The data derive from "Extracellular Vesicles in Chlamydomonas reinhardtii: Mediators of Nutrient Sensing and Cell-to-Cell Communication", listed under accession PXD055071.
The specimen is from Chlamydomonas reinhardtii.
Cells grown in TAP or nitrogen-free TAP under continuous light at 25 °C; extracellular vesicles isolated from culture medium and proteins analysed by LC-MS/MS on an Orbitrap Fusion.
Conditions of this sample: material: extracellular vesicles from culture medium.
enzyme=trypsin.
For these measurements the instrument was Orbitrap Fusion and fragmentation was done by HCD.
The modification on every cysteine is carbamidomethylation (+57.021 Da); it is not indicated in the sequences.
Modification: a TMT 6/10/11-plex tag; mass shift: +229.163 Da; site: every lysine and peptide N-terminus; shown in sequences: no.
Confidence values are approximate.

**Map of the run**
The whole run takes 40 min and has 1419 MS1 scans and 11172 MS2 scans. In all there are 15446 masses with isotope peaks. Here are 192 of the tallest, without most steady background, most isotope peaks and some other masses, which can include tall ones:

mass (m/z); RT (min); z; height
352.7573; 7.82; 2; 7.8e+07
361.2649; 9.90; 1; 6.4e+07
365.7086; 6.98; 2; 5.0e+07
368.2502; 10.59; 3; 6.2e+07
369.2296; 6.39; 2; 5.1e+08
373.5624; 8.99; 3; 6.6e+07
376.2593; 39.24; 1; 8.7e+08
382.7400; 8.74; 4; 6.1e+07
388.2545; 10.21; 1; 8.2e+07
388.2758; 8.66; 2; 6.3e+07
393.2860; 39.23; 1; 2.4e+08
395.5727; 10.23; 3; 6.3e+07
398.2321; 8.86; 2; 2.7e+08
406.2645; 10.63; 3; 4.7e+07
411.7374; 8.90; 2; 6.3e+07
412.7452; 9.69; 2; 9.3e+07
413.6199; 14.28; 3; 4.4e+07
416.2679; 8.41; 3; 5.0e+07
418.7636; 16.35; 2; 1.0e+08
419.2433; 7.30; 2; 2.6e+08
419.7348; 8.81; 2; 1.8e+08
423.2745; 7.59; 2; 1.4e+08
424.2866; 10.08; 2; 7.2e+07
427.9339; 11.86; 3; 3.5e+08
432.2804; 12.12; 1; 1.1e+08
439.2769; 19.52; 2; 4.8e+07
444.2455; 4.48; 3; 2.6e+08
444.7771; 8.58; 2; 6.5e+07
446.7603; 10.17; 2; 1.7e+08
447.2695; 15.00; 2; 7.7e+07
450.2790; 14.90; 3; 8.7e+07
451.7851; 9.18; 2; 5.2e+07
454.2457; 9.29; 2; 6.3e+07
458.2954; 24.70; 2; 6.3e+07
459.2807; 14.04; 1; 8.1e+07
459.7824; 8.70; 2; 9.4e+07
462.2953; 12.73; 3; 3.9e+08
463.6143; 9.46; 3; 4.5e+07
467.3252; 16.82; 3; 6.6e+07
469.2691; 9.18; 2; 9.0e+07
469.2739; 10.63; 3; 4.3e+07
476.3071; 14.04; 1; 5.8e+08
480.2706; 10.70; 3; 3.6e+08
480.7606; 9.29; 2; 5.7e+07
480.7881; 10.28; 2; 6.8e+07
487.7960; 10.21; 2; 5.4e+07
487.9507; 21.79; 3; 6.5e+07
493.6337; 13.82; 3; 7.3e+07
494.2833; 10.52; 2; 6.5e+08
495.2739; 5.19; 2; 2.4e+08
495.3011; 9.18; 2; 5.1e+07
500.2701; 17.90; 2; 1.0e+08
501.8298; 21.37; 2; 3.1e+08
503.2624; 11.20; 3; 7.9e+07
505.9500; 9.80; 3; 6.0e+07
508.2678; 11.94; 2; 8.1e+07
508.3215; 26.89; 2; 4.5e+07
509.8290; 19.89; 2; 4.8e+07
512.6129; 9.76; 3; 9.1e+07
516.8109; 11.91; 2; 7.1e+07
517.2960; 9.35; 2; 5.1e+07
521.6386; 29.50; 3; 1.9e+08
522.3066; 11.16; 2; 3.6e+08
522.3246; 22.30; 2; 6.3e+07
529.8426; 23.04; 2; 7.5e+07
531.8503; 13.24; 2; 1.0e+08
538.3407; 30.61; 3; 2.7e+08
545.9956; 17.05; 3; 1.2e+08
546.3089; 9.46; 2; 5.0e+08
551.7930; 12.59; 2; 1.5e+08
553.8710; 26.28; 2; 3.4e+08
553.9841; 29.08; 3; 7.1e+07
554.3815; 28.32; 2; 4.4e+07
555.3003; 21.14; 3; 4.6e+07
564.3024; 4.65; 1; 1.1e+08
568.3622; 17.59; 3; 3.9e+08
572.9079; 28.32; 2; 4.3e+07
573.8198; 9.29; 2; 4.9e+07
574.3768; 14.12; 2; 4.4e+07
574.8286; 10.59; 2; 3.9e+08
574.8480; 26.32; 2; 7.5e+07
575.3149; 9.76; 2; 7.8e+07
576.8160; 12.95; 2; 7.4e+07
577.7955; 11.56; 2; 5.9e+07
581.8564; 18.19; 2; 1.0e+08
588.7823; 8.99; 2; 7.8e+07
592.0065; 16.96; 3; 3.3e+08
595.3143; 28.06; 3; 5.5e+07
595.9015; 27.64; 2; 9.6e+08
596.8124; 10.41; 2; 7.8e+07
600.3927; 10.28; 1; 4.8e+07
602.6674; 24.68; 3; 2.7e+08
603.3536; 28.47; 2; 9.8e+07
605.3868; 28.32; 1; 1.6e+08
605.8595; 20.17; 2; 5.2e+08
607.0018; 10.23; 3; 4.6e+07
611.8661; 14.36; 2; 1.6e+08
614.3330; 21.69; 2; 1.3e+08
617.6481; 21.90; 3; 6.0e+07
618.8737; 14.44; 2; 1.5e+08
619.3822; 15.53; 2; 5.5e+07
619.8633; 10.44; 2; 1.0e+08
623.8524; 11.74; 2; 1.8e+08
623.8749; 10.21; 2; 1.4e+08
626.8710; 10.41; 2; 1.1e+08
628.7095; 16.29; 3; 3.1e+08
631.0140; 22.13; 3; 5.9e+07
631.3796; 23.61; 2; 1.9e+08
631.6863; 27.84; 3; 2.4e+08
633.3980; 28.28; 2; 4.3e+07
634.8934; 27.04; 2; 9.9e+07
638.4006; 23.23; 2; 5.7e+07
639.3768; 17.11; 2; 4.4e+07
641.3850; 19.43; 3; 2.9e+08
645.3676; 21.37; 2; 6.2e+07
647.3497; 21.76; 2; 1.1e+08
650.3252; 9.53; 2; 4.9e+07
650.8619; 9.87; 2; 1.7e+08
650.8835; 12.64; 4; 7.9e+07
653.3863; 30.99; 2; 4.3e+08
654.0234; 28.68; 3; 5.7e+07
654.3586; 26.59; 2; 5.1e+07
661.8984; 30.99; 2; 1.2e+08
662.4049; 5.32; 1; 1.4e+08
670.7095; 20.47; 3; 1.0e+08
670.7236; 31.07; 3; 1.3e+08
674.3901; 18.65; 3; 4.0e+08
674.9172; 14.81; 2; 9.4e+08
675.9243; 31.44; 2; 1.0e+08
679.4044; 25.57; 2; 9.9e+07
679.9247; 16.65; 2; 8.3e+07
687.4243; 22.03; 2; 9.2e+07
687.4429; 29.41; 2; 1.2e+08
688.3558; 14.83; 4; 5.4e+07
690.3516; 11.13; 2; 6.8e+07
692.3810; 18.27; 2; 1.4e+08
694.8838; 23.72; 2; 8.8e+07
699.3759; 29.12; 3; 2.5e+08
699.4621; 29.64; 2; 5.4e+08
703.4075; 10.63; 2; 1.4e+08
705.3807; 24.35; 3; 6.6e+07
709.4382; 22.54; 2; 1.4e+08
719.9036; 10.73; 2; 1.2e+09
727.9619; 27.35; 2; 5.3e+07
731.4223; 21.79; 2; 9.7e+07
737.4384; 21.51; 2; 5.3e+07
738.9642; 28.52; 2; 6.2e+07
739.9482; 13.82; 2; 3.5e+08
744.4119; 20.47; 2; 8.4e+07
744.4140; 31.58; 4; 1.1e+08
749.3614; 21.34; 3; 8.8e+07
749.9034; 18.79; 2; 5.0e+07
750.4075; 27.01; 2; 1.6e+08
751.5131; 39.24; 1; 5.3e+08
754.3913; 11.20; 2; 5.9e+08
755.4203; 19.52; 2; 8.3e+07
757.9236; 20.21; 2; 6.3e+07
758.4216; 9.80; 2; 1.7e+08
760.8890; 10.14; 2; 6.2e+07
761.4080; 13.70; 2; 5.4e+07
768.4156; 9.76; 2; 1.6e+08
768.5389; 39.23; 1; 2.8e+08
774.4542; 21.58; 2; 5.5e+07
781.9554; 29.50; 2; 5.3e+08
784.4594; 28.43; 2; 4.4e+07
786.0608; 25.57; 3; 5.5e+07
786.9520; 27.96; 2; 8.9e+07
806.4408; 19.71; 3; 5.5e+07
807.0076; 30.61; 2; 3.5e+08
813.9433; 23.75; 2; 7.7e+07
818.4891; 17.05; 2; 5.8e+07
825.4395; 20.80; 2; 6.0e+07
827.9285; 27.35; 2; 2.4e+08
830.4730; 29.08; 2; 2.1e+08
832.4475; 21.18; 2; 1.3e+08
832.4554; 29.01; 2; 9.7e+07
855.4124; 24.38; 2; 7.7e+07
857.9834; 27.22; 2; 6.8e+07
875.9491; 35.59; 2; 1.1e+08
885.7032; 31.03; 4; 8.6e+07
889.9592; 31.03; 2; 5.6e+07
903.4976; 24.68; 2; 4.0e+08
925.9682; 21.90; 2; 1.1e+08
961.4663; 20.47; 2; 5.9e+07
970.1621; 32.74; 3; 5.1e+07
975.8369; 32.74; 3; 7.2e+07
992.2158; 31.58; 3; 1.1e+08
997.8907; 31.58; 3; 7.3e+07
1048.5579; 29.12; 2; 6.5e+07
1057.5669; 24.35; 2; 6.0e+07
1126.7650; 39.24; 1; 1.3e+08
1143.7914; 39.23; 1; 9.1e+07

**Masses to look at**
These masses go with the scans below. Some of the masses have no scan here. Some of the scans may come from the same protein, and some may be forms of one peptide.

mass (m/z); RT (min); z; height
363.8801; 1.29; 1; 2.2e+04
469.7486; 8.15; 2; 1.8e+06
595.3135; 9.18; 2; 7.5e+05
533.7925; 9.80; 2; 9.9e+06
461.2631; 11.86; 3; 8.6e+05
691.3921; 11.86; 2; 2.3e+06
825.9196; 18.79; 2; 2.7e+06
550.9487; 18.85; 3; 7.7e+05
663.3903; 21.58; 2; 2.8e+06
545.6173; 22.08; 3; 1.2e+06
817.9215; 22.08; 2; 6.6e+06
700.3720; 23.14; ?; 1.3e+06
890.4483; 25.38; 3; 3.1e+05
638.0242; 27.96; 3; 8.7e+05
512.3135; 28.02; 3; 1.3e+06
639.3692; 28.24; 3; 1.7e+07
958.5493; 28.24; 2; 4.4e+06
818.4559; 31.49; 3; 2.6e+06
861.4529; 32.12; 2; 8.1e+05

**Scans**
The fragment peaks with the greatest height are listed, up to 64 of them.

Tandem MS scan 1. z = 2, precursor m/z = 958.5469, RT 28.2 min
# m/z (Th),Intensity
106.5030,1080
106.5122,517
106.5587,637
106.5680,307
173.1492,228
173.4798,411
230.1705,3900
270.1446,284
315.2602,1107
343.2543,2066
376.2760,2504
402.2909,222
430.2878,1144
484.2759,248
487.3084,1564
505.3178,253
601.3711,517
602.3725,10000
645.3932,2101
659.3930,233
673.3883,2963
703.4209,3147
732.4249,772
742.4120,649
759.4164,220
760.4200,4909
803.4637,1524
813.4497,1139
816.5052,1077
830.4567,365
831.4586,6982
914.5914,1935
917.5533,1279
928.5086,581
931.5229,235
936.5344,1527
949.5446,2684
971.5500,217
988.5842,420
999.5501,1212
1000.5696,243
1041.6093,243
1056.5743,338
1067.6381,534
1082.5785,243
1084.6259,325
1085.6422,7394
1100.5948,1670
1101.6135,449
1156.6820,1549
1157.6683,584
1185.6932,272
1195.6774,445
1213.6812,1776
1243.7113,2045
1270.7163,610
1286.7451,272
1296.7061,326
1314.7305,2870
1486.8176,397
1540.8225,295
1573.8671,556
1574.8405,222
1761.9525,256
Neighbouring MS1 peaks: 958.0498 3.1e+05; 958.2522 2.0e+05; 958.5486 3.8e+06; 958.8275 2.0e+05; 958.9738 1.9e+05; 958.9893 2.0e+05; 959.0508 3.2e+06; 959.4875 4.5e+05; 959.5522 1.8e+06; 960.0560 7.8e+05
Labelled peaks:
* 230.1705 = intact tag
* 270.1446 = int PAT
* 315.2602 = a1
* 343.2543 = b1
* 376.2760 = y1
* 402.2909 = a2
* 430.2878 = b2
* 484.2759 = int PATLT
* 487.3084 = b3
* 505.3178 = y2
* 602.3725 = y3
* 645.3932 = a4
* 673.3883 = b4
* 703.4209 = y4
* 732.4249 = a5
* 742.4120 = b5-H2O
* 760.4200 = b5
* 803.4637 = a6
* 813.4497 = b6-H2O
* 816.5052 = y5
* 831.4586 = b6
* 917.5533 = y6
* 928.5086 = b7
* 949.5446 = precursor-H2O++
* 971.5500 = a8
* 988.5842 = y7
* 999.5501 = b8
* 1067.6381 = y8-H2O
* 1082.5785 = b9-H2O
* 1085.6422 = y8
* 1100.5948 = b9
* 1156.6820 = y9
* 1185.6932 = a10
* 1195.6774 = b10-H2O
* 1213.6812 = b10
* 1243.7113 = y10
* 1296.7061 = b11-H2O
* 1314.7305 = b11
* 1486.8176 = y12
* 1540.8225 = b13
Peptide call: LSGWSAPATLTPEK [confident]
Source protein: Autolysin (P31178)

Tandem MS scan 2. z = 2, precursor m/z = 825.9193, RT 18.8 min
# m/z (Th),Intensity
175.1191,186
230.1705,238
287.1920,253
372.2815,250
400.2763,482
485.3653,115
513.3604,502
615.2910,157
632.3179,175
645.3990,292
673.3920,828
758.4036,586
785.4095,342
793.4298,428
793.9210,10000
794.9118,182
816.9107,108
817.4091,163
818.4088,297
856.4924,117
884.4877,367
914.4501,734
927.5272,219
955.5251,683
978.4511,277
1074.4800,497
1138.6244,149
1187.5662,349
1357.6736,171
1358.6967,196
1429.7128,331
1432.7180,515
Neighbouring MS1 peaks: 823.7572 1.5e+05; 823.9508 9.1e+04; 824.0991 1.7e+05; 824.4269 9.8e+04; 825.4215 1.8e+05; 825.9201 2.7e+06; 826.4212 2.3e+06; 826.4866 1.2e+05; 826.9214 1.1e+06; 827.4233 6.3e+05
Labelled peaks:
* 175.1191 = y1
* 230.1705 = intact tag
* 287.1920 = b1
* 372.2815 = a2
* 400.2763 = b2
* 485.3653 = a3
* 513.3604 = b3
* 632.3179 = y5-CH4SO
* 645.3990 = a4
* 673.3920 = b4
* 793.9210 = precursor-CH4SO++
* 816.9107 = precursor-H2O++
* 817.4091 = precursor-NH3++
* 856.4924 = a6
* 884.4877 = b6
* 914.4501 = y8-CH4SO
* 927.5272 = a7
* 955.5251 = b7
* 978.4511 = y8
* 1074.4800 = y9-CH4SO
* 1187.5662 = y10-CH4SO
Peptide call: GLLCPNAPNM(+15.99)YR [confident]
Source protein: Autolysin (P31178)

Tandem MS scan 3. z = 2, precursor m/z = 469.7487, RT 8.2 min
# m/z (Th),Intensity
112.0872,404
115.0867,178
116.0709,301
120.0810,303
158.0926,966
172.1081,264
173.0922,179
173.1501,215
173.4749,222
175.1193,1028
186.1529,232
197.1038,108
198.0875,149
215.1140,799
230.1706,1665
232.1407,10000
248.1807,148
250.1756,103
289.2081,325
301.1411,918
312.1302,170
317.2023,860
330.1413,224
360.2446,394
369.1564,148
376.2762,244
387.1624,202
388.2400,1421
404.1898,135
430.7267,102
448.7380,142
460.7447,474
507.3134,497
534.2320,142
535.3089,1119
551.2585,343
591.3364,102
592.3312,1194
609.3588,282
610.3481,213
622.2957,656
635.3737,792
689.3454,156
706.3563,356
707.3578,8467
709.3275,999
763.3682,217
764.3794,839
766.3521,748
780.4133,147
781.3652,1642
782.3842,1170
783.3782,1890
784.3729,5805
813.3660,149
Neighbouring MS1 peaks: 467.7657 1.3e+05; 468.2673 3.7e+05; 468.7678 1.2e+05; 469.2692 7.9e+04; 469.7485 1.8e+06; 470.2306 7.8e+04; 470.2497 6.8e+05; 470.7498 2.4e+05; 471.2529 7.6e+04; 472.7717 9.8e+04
Labelled peaks:
* 112.0872 = imm. R-NH3
* 120.0810 = imm. F
* 158.0926 = y1-NH3
* 175.1193 = y1
* 215.1140 = y2-NH3
* 230.1706 = intact tag
* 232.1407 = y2
* 289.2081 = a1
* 317.2023 = b1
* 330.1413 = y3-NH3
* 360.2446 = a2
* 387.1624 = y4-NH3
* 388.2400 = b2
* 404.1898 = y4
* 460.7447 = precursor-H2O++
* 507.3134 = a3
* 534.2320 = y5-NH3
* 535.3089 = b3
* 551.2585 = y5
* 592.3312 = b4
* 622.2957 = y6
* 689.3454 = b5-H2O
* 707.3578 = b5
* 764.3794 = b6
Peptide call: SAFGDGR [confident]
Source protein: Uncharacterized protein (CHLRE_06g258700v5, A0A2K3DMK8)

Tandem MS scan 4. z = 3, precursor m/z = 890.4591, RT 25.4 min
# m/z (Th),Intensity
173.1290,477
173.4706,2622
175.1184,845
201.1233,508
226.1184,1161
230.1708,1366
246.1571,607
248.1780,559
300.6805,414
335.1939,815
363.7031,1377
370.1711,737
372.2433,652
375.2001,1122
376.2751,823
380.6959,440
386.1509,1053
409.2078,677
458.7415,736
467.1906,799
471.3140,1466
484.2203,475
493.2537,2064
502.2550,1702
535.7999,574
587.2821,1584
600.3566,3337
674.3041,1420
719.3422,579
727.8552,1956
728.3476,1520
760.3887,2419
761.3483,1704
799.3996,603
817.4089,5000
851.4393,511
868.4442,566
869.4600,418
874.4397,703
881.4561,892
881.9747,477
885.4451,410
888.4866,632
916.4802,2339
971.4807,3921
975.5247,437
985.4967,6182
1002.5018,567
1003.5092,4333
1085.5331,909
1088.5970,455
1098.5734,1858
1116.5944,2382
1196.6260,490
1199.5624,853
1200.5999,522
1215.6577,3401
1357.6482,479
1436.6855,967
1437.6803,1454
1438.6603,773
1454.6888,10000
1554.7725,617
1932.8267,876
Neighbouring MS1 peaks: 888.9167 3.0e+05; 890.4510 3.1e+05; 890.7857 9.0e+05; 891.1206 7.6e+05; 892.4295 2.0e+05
Labelled peaks:
* 173.1290 = int SI-CO
* 175.1184 = y1
* 201.1233 = int SI
* 230.1708 = intact tag
* 246.1571 = y2
* 370.1711 = int PGTN
* 372.2433 = b2
* 375.2001 = y3
* 471.3140 = b3
* 587.2821 = y5
* 600.3566 = b4
* 674.3041 = y6
* 719.3422 = y14-NH3++
* 727.8552 = y14++
* 760.3887 = b5
* 761.3483 = y7
* 799.3996 = b6-H2O
* 817.4089 = b6
* 868.4442 = y17-H2O++
* 874.4397 = y8
* 888.4866 = a7
* 916.4802 = b7
* 971.4807 = y9
* 985.4967 = b8-H2O
* 1003.5092 = b8
* 1085.5331 = y10
* 1088.5970 = a9
* 1098.5734 = b9-H2O
* 1116.5944 = b9
* 1199.5624 = y11
* 1215.6577 = b10
* 1357.6482 = y13
* 1436.6855 = y14-H2O
* 1437.6803 = y14-NH3
* 1454.6888 = y14
Peptide call: AAVECGVSIVPGTNNPLSSPDEAR [probable]
Source protein: Uncharacterized protein (CHLRE_06g258700v5, A0A2K3DMK8)

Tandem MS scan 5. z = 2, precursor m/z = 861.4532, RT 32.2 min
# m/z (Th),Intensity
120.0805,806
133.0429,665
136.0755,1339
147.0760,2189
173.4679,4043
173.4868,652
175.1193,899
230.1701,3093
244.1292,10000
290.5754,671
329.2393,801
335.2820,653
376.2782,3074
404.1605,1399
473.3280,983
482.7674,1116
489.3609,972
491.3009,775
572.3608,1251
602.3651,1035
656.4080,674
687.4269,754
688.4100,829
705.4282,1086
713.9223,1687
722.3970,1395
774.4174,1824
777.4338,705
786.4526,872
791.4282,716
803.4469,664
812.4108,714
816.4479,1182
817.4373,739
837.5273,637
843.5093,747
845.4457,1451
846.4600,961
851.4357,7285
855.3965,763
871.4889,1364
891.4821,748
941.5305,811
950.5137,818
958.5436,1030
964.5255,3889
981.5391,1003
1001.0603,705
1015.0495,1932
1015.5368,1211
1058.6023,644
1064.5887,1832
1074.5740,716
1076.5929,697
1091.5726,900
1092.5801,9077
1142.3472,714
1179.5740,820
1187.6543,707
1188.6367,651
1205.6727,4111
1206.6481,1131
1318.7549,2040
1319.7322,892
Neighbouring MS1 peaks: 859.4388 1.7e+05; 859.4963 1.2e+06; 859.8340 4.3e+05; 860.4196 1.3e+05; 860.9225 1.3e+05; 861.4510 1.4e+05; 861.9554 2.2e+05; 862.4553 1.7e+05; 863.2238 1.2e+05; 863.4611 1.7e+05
Labelled peaks:
* 133.0429 = imm. C(cam)
* 136.0755 = imm. Y
* 147.0760 = y1
* 230.1701 = intact tag
* 244.1292 = y2
* 329.2393 = b1
* 404.1605 = y3
* 722.3970 = b4
* 851.4357 = b5
* 964.5255 = b6
* 1064.5887 = a7
* 1074.5740 = b7-H2O
* 1092.5801 = b7
* 1187.6543 = b8-H2O
* 1188.6367 = b8-NH3
* 1205.6727 = b8
* 1318.7549 = b9
Peptide call: VEYTELQILCPQ [confident]
Source protein: Autolysin (P31178)

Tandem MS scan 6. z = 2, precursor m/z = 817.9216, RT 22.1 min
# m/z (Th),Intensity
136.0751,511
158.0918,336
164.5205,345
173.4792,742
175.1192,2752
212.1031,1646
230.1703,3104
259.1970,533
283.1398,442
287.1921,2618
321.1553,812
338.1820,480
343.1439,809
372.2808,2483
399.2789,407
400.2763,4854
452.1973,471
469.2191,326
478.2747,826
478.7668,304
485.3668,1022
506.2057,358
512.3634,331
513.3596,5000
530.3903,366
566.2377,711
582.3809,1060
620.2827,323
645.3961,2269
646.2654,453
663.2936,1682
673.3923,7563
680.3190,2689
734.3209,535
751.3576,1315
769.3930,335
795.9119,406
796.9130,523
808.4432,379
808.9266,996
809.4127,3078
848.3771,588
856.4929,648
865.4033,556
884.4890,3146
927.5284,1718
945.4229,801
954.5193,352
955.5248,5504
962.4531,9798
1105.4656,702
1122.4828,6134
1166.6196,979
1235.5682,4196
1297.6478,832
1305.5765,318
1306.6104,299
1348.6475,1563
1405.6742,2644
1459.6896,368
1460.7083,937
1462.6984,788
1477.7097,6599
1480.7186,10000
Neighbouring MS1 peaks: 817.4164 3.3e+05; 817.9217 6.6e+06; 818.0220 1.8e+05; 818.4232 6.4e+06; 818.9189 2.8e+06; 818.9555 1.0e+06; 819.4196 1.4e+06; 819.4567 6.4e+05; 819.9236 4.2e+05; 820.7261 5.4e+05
Relative to scan 2, the neutral mass is about 16.00 Da lighter. Recurring here: scan 2's b1, b2, b3, b4, b6, b7 and y1. Moved by the same mass: scan 2's y8 to 962.4531.
Labelled peaks:
* 136.0751 = imm. Y
* 158.0918 = y1-NH3
* 175.1192 = y1
* 212.1031 = int PN
* 230.1703 = intact tag
* 259.1970 = a1
* 283.1398 = int PNA
* 287.1921 = b1
* 321.1553 = y2-NH3
* 338.1820 = y2
* 343.1439 = int PNM
* 372.2808 = a2
* 400.2763 = b2
* 452.1973 = y3-NH3
* 469.2191 = y3
* 485.3668 = a3
* 506.2057 = int PNMY
* 513.3596 = b3
* 566.2377 = y4-NH3
* 645.3961 = a4
* 663.2936 = y5-NH3
* 673.3923 = b4
* 680.3190 = y5
* 751.3576 = y6
* 809.4127 = precursor-NH3++
* 848.3771 = y7-NH3
* 856.4929 = a6
* 865.4033 = y7
* 884.4890 = b6
* 927.5284 = a7
* 945.4229 = y8-NH3
* 955.5248 = b7
* 962.4531 = y8
* 1105.4656 = y9-NH3
* 1122.4828 = y9
* 1166.6196 = b9
* 1235.5682 = y10
* 1348.6475 = y11
Peptide call: GLLCPNAPNMYR [confident]
Source protein: Autolysin (P31178)

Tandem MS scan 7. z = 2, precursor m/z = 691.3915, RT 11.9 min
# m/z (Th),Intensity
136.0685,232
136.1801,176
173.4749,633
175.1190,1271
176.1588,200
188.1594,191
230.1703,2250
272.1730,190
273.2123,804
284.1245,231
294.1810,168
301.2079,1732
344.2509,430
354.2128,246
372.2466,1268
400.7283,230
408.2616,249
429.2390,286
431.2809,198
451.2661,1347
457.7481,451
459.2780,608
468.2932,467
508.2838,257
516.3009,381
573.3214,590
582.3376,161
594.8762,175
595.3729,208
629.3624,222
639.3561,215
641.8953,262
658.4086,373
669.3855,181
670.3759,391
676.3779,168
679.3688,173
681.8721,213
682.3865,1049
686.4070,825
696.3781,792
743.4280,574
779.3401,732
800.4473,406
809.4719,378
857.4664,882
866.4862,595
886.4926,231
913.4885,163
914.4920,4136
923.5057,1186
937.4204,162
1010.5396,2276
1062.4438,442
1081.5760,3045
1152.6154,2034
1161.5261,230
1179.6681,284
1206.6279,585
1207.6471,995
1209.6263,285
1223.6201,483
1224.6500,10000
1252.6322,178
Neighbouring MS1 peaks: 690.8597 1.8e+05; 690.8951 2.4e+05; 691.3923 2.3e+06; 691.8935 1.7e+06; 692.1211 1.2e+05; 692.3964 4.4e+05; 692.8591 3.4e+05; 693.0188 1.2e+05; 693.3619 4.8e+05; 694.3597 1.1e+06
Labelled peaks:
* 175.1190 = y1
* 230.1703 = intact tag
* 273.2123 = a1
* 294.1810 = int PPV
* 301.2079 = b1
* 344.2509 = a2
* 354.2128 = y3-NH3
* 372.2466 = b2
* 431.2809 = a3
* 451.2661 = y4-NH3
* 459.2780 = b3
* 468.2932 = y4
* 508.2838 = y5-NH3
* 516.3009 = b4
* 573.3214 = b5
* 582.3376 = y6
* 639.3561 = y7
* 658.4086 = a6
* 682.3865 = precursor-H2O++
* 686.4070 = b6
* 696.3781 = y8
* 743.4280 = b7
* 800.4473 = b8
* 809.4719 = y9
* 857.4664 = b9
* 866.4862 = y10
* 886.4926 = a10
* 914.4920 = b10
* 923.5057 = y11
* 1010.5396 = y12
* 1081.5760 = y13
Peptide call: AASGGLGGGGPPVR [confident]
Source protein: Bidirectional sugar transporter SWEET (CHLRE_10g421650v5, A0A2K3D984)

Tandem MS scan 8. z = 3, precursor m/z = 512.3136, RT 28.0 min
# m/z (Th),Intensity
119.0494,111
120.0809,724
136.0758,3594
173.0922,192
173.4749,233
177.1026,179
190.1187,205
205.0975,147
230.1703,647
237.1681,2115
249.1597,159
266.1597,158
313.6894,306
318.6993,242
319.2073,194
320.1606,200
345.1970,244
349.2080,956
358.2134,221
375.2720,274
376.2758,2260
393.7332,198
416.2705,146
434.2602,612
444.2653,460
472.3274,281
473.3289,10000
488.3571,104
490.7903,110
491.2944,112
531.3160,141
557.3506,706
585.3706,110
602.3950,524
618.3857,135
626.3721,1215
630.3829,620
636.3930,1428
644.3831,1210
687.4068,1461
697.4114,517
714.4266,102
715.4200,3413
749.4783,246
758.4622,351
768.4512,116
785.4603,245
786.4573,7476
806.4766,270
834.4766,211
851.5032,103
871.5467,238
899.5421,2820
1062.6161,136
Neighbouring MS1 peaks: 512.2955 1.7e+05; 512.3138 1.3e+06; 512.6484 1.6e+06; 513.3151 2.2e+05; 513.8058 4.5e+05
Labelled peaks:
* 136.0758 = imm. Y
* 230.1703 = intact tag
* 237.1681 = y2++
* 318.6993 = y3++
* 345.1970 = b1
* 376.2758 = y1
* 416.2705 = a2
* 444.2653 = b2
* 473.3289 = y2
* 557.3506 = b3
* 618.3857 = y3-H2O
* 626.3721 = b4-H2O
* 636.3930 = y3
* 644.3831 = b4
* 697.4114 = b5-H2O
* 715.4200 = b5
* 749.4783 = y4
* 758.4622 = a6
* 768.4512 = b6-H2O
* 786.4573 = b6
* 871.5467 = a7
* 899.5421 = b7
Peptide call: DVLSAALYPK [confident]
Source protein: Uncharacterized protein (CHLRE_06g258700v5, A0A2K3DMK8)

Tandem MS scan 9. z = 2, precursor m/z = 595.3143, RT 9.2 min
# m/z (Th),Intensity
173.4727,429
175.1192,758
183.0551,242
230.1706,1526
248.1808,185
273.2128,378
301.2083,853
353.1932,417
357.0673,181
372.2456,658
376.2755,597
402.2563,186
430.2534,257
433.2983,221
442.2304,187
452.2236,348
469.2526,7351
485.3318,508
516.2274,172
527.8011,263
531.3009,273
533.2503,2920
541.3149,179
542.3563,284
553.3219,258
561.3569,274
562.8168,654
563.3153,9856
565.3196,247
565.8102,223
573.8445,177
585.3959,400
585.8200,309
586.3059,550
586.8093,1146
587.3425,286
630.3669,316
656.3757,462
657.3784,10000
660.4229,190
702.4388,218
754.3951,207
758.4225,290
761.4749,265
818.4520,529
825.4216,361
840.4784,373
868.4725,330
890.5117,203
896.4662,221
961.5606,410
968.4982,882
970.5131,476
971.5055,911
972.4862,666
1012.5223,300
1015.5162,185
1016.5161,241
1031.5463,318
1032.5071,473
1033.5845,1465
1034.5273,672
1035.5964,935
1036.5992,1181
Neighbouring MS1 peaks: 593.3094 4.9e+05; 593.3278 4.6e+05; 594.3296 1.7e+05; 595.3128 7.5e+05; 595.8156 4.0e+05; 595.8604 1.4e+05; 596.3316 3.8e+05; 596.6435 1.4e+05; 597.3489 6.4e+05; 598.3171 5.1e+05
Labelled peaks:
* 175.1192 = y1
* 230.1706 = intact tag
* 273.2128 = a1
* 301.2083 = b1
* 372.2456 = b2
* 469.2526 = y4-CH4SO
* 485.3318 = b3
* 516.2274 = y4-NH3
* 533.2503 = y4
* 542.3563 = b4
* 563.3153 = precursor-CH4SO++
* 586.3059 = precursor-H2O++
* 586.8093 = precursor-NH3++
* 657.3784 = b5
* 825.4216 = y8-CH4SO
* 840.4784 = a7
* 868.4725 = b7
* 1015.5162 = b8
Peptide call: AALGDPNM(+15.99)R [confident]
Source protein: glutamate--tRNA ligase (CHLRE_11g467547v5, A8JF35)

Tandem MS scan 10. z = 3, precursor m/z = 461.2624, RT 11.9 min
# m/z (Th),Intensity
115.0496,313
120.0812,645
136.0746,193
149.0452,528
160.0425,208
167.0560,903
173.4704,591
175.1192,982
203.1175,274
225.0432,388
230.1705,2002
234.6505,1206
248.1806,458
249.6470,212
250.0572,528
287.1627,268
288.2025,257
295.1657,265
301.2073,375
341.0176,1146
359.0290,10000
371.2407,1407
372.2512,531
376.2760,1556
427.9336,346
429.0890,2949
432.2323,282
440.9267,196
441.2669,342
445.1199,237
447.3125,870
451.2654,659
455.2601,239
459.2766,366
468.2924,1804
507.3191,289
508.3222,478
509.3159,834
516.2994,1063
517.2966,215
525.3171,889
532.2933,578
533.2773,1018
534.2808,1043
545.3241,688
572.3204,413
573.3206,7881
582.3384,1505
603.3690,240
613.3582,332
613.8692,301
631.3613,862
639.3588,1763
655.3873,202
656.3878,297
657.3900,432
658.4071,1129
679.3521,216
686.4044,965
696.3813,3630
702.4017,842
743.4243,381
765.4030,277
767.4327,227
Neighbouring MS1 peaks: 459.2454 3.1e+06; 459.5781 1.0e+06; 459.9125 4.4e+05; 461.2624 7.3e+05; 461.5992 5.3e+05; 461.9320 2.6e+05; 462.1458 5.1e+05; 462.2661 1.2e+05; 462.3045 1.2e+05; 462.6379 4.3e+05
The same neutral mass as scan 7, at another charge and at about the same time. The peaks in common include scan 7's b5, b6, b7, y1, y4, y6, y7 and y8.
Labelled peaks:
* 115.0496 = int GG
* 175.1192 = y1
* 230.1705 = intact tag
* 234.6505 = y4++
* 301.2073 = b1
* 371.2407 = y3
* 441.2669 = b3-H2O
* 451.2654 = y4-NH3
* 455.2601 = precursor-H2O+++
* 459.2766 = b3
* 468.2924 = y4
* 516.2994 = b4
* 525.3171 = y5
* 545.3241 = a5
* 573.3206 = b5
* 582.3384 = y6
* 639.3588 = y7
* 658.4071 = a6
* 679.3521 = y8-NH3
* 686.4044 = b6
* 696.3813 = y8
* 743.4243 = b7
Peptide call: AASGGLGGGGPPVR [confident]
Source protein: Bidirectional sugar transporter SWEET (CHLRE_10g421650v5, A0A2K3D984)

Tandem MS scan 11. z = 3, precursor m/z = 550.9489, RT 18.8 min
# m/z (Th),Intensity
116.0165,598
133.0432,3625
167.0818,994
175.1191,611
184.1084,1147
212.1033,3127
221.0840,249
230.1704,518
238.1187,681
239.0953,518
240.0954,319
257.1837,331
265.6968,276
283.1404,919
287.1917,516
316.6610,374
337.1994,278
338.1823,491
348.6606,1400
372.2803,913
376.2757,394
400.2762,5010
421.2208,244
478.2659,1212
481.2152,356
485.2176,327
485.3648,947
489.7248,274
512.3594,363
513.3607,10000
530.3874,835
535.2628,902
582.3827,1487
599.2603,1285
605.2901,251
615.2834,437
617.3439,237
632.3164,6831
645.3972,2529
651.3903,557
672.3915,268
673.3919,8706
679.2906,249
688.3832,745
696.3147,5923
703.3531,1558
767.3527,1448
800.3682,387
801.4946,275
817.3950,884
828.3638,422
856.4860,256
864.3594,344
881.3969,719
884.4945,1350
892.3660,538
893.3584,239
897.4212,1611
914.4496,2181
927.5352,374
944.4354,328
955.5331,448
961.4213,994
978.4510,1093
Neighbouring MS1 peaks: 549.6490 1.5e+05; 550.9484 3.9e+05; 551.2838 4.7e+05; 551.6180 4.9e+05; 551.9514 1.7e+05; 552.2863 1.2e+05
Same neutral mass as scan 2, at another charge and at about the same time. Recurring here: scan 2's b1, b2, b3, b4, b6, b7, y1 and y8.
Labelled peaks:
* 133.0432 = imm. C(cam)
* 175.1191 = y1
* 184.1084 = int PN-CO
* 212.1033 = int PN
* 230.1704 = intact tag
* 283.1404 = int PNA
* 287.1917 = b1
* 316.6610 = y5-CH4SO++
* 338.1823 = y2
* 348.6606 = y5++
* 372.2803 = a2
* 400.2762 = b2
* 421.2208 = y3-CH4SO
* 481.2152 = y8-NH3++
* 485.2176 = y3
* 485.3648 = a3
* 489.7248 = y8++
* 513.3607 = b3
* 535.2628 = y4-CH4SO
* 599.2603 = y4
* 632.3164 = y5-CH4SO
* 645.3972 = a4
* 673.3919 = b4
* 679.2906 = y5-NH3
* 696.3147 = y5
* 703.3531 = y6-CH4SO
* 767.3527 = y6
* 817.3950 = y7-CH4SO
* 864.3594 = y7-NH3
* 881.3969 = y7
* 884.4945 = b6
* 914.4496 = y8-CH4SO
* 927.5352 = a7
* 955.5331 = b7
* 961.4213 = y8-NH3
* 978.4510 = y8
Peptide call: GLLCPNAPNM(+15.99)YR [confident]
Source protein: Autolysin (P31178)

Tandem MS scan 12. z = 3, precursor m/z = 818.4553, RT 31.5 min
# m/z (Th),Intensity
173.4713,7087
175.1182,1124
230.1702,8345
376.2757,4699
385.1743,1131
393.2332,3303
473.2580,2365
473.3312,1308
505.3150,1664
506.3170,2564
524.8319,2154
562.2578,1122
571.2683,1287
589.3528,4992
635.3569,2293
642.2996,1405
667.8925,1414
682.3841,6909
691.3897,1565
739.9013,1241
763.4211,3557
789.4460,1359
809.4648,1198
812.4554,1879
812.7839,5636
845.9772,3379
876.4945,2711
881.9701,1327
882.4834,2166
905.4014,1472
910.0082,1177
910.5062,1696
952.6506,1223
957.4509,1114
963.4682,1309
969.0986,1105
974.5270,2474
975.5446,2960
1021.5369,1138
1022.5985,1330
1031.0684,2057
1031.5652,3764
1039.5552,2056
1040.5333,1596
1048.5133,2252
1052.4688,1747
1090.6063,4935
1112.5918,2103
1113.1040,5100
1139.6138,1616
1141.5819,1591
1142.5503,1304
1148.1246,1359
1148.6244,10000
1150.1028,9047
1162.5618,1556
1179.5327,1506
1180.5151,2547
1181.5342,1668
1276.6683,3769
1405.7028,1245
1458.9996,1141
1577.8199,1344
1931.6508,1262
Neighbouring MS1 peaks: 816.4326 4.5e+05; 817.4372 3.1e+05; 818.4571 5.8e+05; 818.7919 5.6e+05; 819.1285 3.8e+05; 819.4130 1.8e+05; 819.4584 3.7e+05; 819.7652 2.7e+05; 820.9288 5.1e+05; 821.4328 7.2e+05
Labelled peaks:
* 230.1702 = intact tag
* 376.2757 = y1
* 393.2332 = b1
* 505.3150 = y2
* 506.3170 = b2
* 524.8319 = y4++
* 589.3528 = y5++
* 635.3569 = b3
* 682.3841 = y7++
* 691.3897 = y3
* 739.9013 = y8++
* 763.4211 = b4
* 789.4460 = y9++
* 812.4554 = precursor-H2O+++
* 812.7839 = precursor-NH3+++
* 845.9772 = y10++
* 876.4945 = b5
* 881.9701 = b11++
* 910.0082 = y11++
* 910.5062 = y11++ isotope
* 974.5270 = y12++
* 1031.0684 = y13++
* 1031.5652 = y13++ isotope
* 1039.5552 = b13++
* 1090.6063 = b7
* 1276.6683 = b9
* 1405.7028 = b10
Peptide call: YIEQLVDADEKWEK [confident]
Source protein: acetyl-CoA carboxytransferase (CHLRE_12g519100v5, A8J646)

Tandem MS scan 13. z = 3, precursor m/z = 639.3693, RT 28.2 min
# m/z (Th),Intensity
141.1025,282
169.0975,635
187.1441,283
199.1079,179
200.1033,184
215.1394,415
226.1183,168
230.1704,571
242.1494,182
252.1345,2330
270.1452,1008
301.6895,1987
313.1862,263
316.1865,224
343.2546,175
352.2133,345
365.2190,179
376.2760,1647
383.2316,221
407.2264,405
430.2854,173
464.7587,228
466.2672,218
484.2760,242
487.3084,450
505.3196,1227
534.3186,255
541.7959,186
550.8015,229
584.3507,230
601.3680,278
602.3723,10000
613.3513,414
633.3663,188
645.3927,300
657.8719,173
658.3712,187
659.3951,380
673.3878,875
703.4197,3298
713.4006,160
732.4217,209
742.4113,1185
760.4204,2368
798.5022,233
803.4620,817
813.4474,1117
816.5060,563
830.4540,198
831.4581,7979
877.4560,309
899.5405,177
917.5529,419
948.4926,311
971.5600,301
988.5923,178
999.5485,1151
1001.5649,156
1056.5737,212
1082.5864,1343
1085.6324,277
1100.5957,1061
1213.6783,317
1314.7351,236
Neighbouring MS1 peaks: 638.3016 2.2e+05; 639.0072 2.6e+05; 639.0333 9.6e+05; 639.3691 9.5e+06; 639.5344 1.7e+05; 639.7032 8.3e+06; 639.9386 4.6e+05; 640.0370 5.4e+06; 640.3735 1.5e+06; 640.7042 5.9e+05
The same neutral mass as scan 1, in a different charge state and at about the same time. The peaks in common include that scan's y1, y2, y3, y4, y5, y6, y7 and y8.
Labelled peaks:
* 141.1025 = int AP-CO
* 169.0975 = int AP
* 187.1441 = int TL-CO
* 199.1079 = int TP
* 215.1394 = int TL
* 230.1704 = intact tag
* 252.1345 = int PAT-H2O
* 270.1452 = int PAT
* 301.6895 = y3++
* 316.1865 = int TLT
* 343.2546 = b1
* 352.2133 = y4++
* 376.2760 = y1
* 383.2316 = int PATL
* 430.2854 = b2
* 484.2760 = int PATLT
* 487.3084 = b3
* 505.3196 = y2
* 534.3186 = y8-H2O++
* 602.3723 = y3
* 613.3513 = y10-H2O++
* 633.3663 = precursor-H2O+++
* 645.3927 = a4
* 673.3878 = b4
* 703.4197 = y4
* 732.4217 = a5
* 742.4113 = b5-H2O
* 760.4204 = b5
* 803.4620 = a6
* 813.4474 = b6-H2O
* 816.5060 = y5
* 831.4581 = b6
* 899.5405 = y6-H2O
* 917.5529 = y6
* 971.5600 = y7-NH3
* 988.5923 = y7
* 999.5485 = b8
* 1082.5864 = b9-H2O
* 1085.6324 = y8
* 1100.5957 = b9
* 1213.6783 = b10
* 1314.7351 = b11
Peptide call: LSGWSAPATLTPEK [confident]
Source protein: Autolysin (P31178)

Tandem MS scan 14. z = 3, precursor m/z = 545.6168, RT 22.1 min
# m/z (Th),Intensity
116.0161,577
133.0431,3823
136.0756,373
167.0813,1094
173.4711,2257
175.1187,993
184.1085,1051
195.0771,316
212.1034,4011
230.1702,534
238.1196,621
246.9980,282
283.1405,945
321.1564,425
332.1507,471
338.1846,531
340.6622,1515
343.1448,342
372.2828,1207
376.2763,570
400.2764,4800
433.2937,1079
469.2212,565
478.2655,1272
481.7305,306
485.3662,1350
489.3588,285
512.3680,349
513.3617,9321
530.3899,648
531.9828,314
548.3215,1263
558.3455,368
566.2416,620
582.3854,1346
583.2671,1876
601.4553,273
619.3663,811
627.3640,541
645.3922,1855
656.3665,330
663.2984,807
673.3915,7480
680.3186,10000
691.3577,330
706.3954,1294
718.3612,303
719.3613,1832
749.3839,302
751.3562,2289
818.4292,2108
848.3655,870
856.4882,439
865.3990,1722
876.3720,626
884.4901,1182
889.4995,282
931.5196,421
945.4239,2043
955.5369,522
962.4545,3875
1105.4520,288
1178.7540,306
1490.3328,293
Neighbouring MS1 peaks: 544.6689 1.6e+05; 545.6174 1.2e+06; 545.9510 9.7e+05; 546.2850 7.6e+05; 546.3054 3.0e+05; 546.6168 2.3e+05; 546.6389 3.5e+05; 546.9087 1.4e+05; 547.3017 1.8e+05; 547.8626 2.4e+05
The same neutral mass as scan 6, in a different charge state and at about the same time. The peaks in common include scan 6's b6, y1, y2, y3, y5, y6, y7 and y8.
Labelled peaks:
* 133.0431 = imm. C(cam)
* 136.0756 = imm. Y
* 175.1187 = y1
* 184.1085 = int PN-CO
* 212.1034 = int PN
* 230.1702 = intact tag
* 283.1405 = int PNA
* 321.1564 = y2-NH3
* 332.1507 = y5-NH3++
* 338.1846 = y2
* 340.6622 = y5++
* 343.1448 = int PNM
* 372.2828 = a2
* 400.2764 = b2
* 469.2212 = y3
* 481.7305 = y8++
* 485.3662 = a3
* 513.3617 = b3
* 566.2416 = y4-NH3
* 583.2671 = y4
* 645.3922 = a4
* 663.2984 = y5-NH3
* 673.3915 = b4
* 680.3186 = y5
* 751.3562 = y6
* 848.3655 = y7-NH3
* 856.4882 = a6
* 865.3990 = y7
* 884.4901 = b6
* 945.4239 = y8-NH3
* 962.4545 = y8
* 1105.4520 = y9-NH3
Peptide call: GLLCPNAPNMYR [confident]
Source protein: Autolysin (P31178)

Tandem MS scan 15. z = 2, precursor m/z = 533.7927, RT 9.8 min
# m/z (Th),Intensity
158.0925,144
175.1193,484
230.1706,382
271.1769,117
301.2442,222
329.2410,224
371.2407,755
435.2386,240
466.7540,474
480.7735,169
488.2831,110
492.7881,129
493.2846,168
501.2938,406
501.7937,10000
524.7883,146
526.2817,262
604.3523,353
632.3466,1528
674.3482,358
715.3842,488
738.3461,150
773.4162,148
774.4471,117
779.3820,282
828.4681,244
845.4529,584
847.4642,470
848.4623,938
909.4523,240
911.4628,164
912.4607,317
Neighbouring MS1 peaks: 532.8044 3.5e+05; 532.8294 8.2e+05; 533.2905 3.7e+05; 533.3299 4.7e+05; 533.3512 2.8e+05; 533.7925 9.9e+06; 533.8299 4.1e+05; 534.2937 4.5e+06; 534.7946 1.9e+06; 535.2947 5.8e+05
Labelled peaks:
* 158.0925 = y1-NH3
* 175.1193 = y1
* 230.1706 = intact tag
* 271.1769 = y2-NH3
* 301.2442 = a1
* 329.2410 = b1
* 371.2407 = y3-CH4SO
* 435.2386 = y3
* 501.7937 = precursor-CH4SO++
* 524.7883 = precursor-H2O++
* 604.3523 = a4
* 632.3466 = b4
* 674.3482 = y6-CH4SO
* 715.3842 = b5-CH4SO
* 738.3461 = y6
* 779.3820 = b5
* 828.4681 = b6-CH4SO
Peptide call: VTSDM(+15.99)LR [confident]
Source protein: Autolysin (P31178)

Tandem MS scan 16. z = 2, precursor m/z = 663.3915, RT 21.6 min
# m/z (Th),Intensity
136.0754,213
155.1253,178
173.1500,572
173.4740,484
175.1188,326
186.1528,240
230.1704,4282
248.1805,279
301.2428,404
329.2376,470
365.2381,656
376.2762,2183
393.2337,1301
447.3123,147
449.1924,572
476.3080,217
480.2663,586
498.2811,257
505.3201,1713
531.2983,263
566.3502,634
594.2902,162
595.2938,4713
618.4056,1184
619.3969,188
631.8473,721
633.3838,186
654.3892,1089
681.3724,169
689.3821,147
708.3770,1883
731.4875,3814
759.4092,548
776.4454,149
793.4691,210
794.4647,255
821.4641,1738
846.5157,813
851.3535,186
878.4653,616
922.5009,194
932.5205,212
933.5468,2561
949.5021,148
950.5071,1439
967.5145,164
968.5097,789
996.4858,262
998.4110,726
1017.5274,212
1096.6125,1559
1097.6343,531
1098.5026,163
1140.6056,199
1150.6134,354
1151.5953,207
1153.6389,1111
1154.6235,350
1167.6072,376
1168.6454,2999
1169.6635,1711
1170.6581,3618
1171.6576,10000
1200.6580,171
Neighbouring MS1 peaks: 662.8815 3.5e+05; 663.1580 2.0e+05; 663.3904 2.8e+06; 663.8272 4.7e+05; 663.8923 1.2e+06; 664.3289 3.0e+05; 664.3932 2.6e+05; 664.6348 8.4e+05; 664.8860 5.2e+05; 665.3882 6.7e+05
Labelled peaks:
* 136.0754 = imm. Y
* 230.1704 = intact tag
* 365.2381 = a1
* 376.2762 = y1
* 393.2337 = b1
* 480.2663 = b2
* 505.3201 = y2
* 595.2938 = b3
* 618.4056 = y3
* 654.3892 = precursor-H2O++
* 708.3770 = b4
* 731.4875 = y4
* 793.4691 = a5
* 821.4641 = b5
* 846.5157 = y5
* 933.5468 = y6
* 950.5071 = b6
Peptide call: YSDLIEK [confident]
Source protein: Uncharacterized protein (CHLRE_06g258700v5, A0A2K3DMK8)

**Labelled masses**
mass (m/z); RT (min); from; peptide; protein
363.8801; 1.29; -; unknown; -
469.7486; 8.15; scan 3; SAFGDGR; Uncharacterized protein (A0A2K3DMK8)
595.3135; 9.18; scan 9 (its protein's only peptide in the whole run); AALGDPNM(+15.99)R; glutamate--tRNA ligase (A8JF35) (rests on one peptide)
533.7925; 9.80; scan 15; VTSDM(+15.99)LR; Autolysin (P31178)
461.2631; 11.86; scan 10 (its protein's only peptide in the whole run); AASGGLGGGGPPVR; Bidirectional sugar transporter SWEET (A0A2K3D984) (rests on one peptide)
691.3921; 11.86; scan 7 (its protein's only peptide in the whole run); AASGGLGGGGPPVR; Bidirectional sugar transporter SWEET (A0A2K3D984) (rests on one peptide)
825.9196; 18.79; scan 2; GLLCPNAPNM(+15.99)YR; Autolysin (P31178)
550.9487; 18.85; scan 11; GLLCPNAPNM(+15.99)YR; Autolysin (P31178)
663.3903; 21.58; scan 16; YSDLIEK; Uncharacterized protein (A0A2K3DMK8)
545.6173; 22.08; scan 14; GLLCPNAPNMYR; Autolysin (P31178)
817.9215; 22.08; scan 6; GLLCPNAPNMYR; Autolysin (P31178)
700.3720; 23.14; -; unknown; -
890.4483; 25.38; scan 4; AAVECGVSIVPGTNNPLSSPDEAR; Uncharacterized protein (A0A2K3DMK8)
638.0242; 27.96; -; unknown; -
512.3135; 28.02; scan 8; DVLSAALYPK; Uncharacterized protein (A0A2K3DMK8)
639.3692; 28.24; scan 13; LSGWSAPATLTPEK; Autolysin (P31178)
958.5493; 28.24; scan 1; LSGWSAPATLTPEK; Autolysin (P31178)
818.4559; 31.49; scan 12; YIEQLVDADEKWEK; acetyl-CoA carboxytransferase (A8J646)
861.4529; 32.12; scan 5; VEYTELQILCPQ; Autolysin (P31178)

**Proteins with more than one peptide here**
- Scans 1, 2, 5, 6, 11, 13, 14 and 15: 4 peptides of Autolysin (P31178). These scans cover residues 71-82, 207-227 and 430-441 of its 638 residues.
- Scans 3, 4, 8 and 16: 4 peptides of Uncharacterized protein (CHLRE_06g258700v5, A0A2K3DMK8). These scans cover residues 62-85, 130-136, 736-745 and 757-763 of its 946 residues.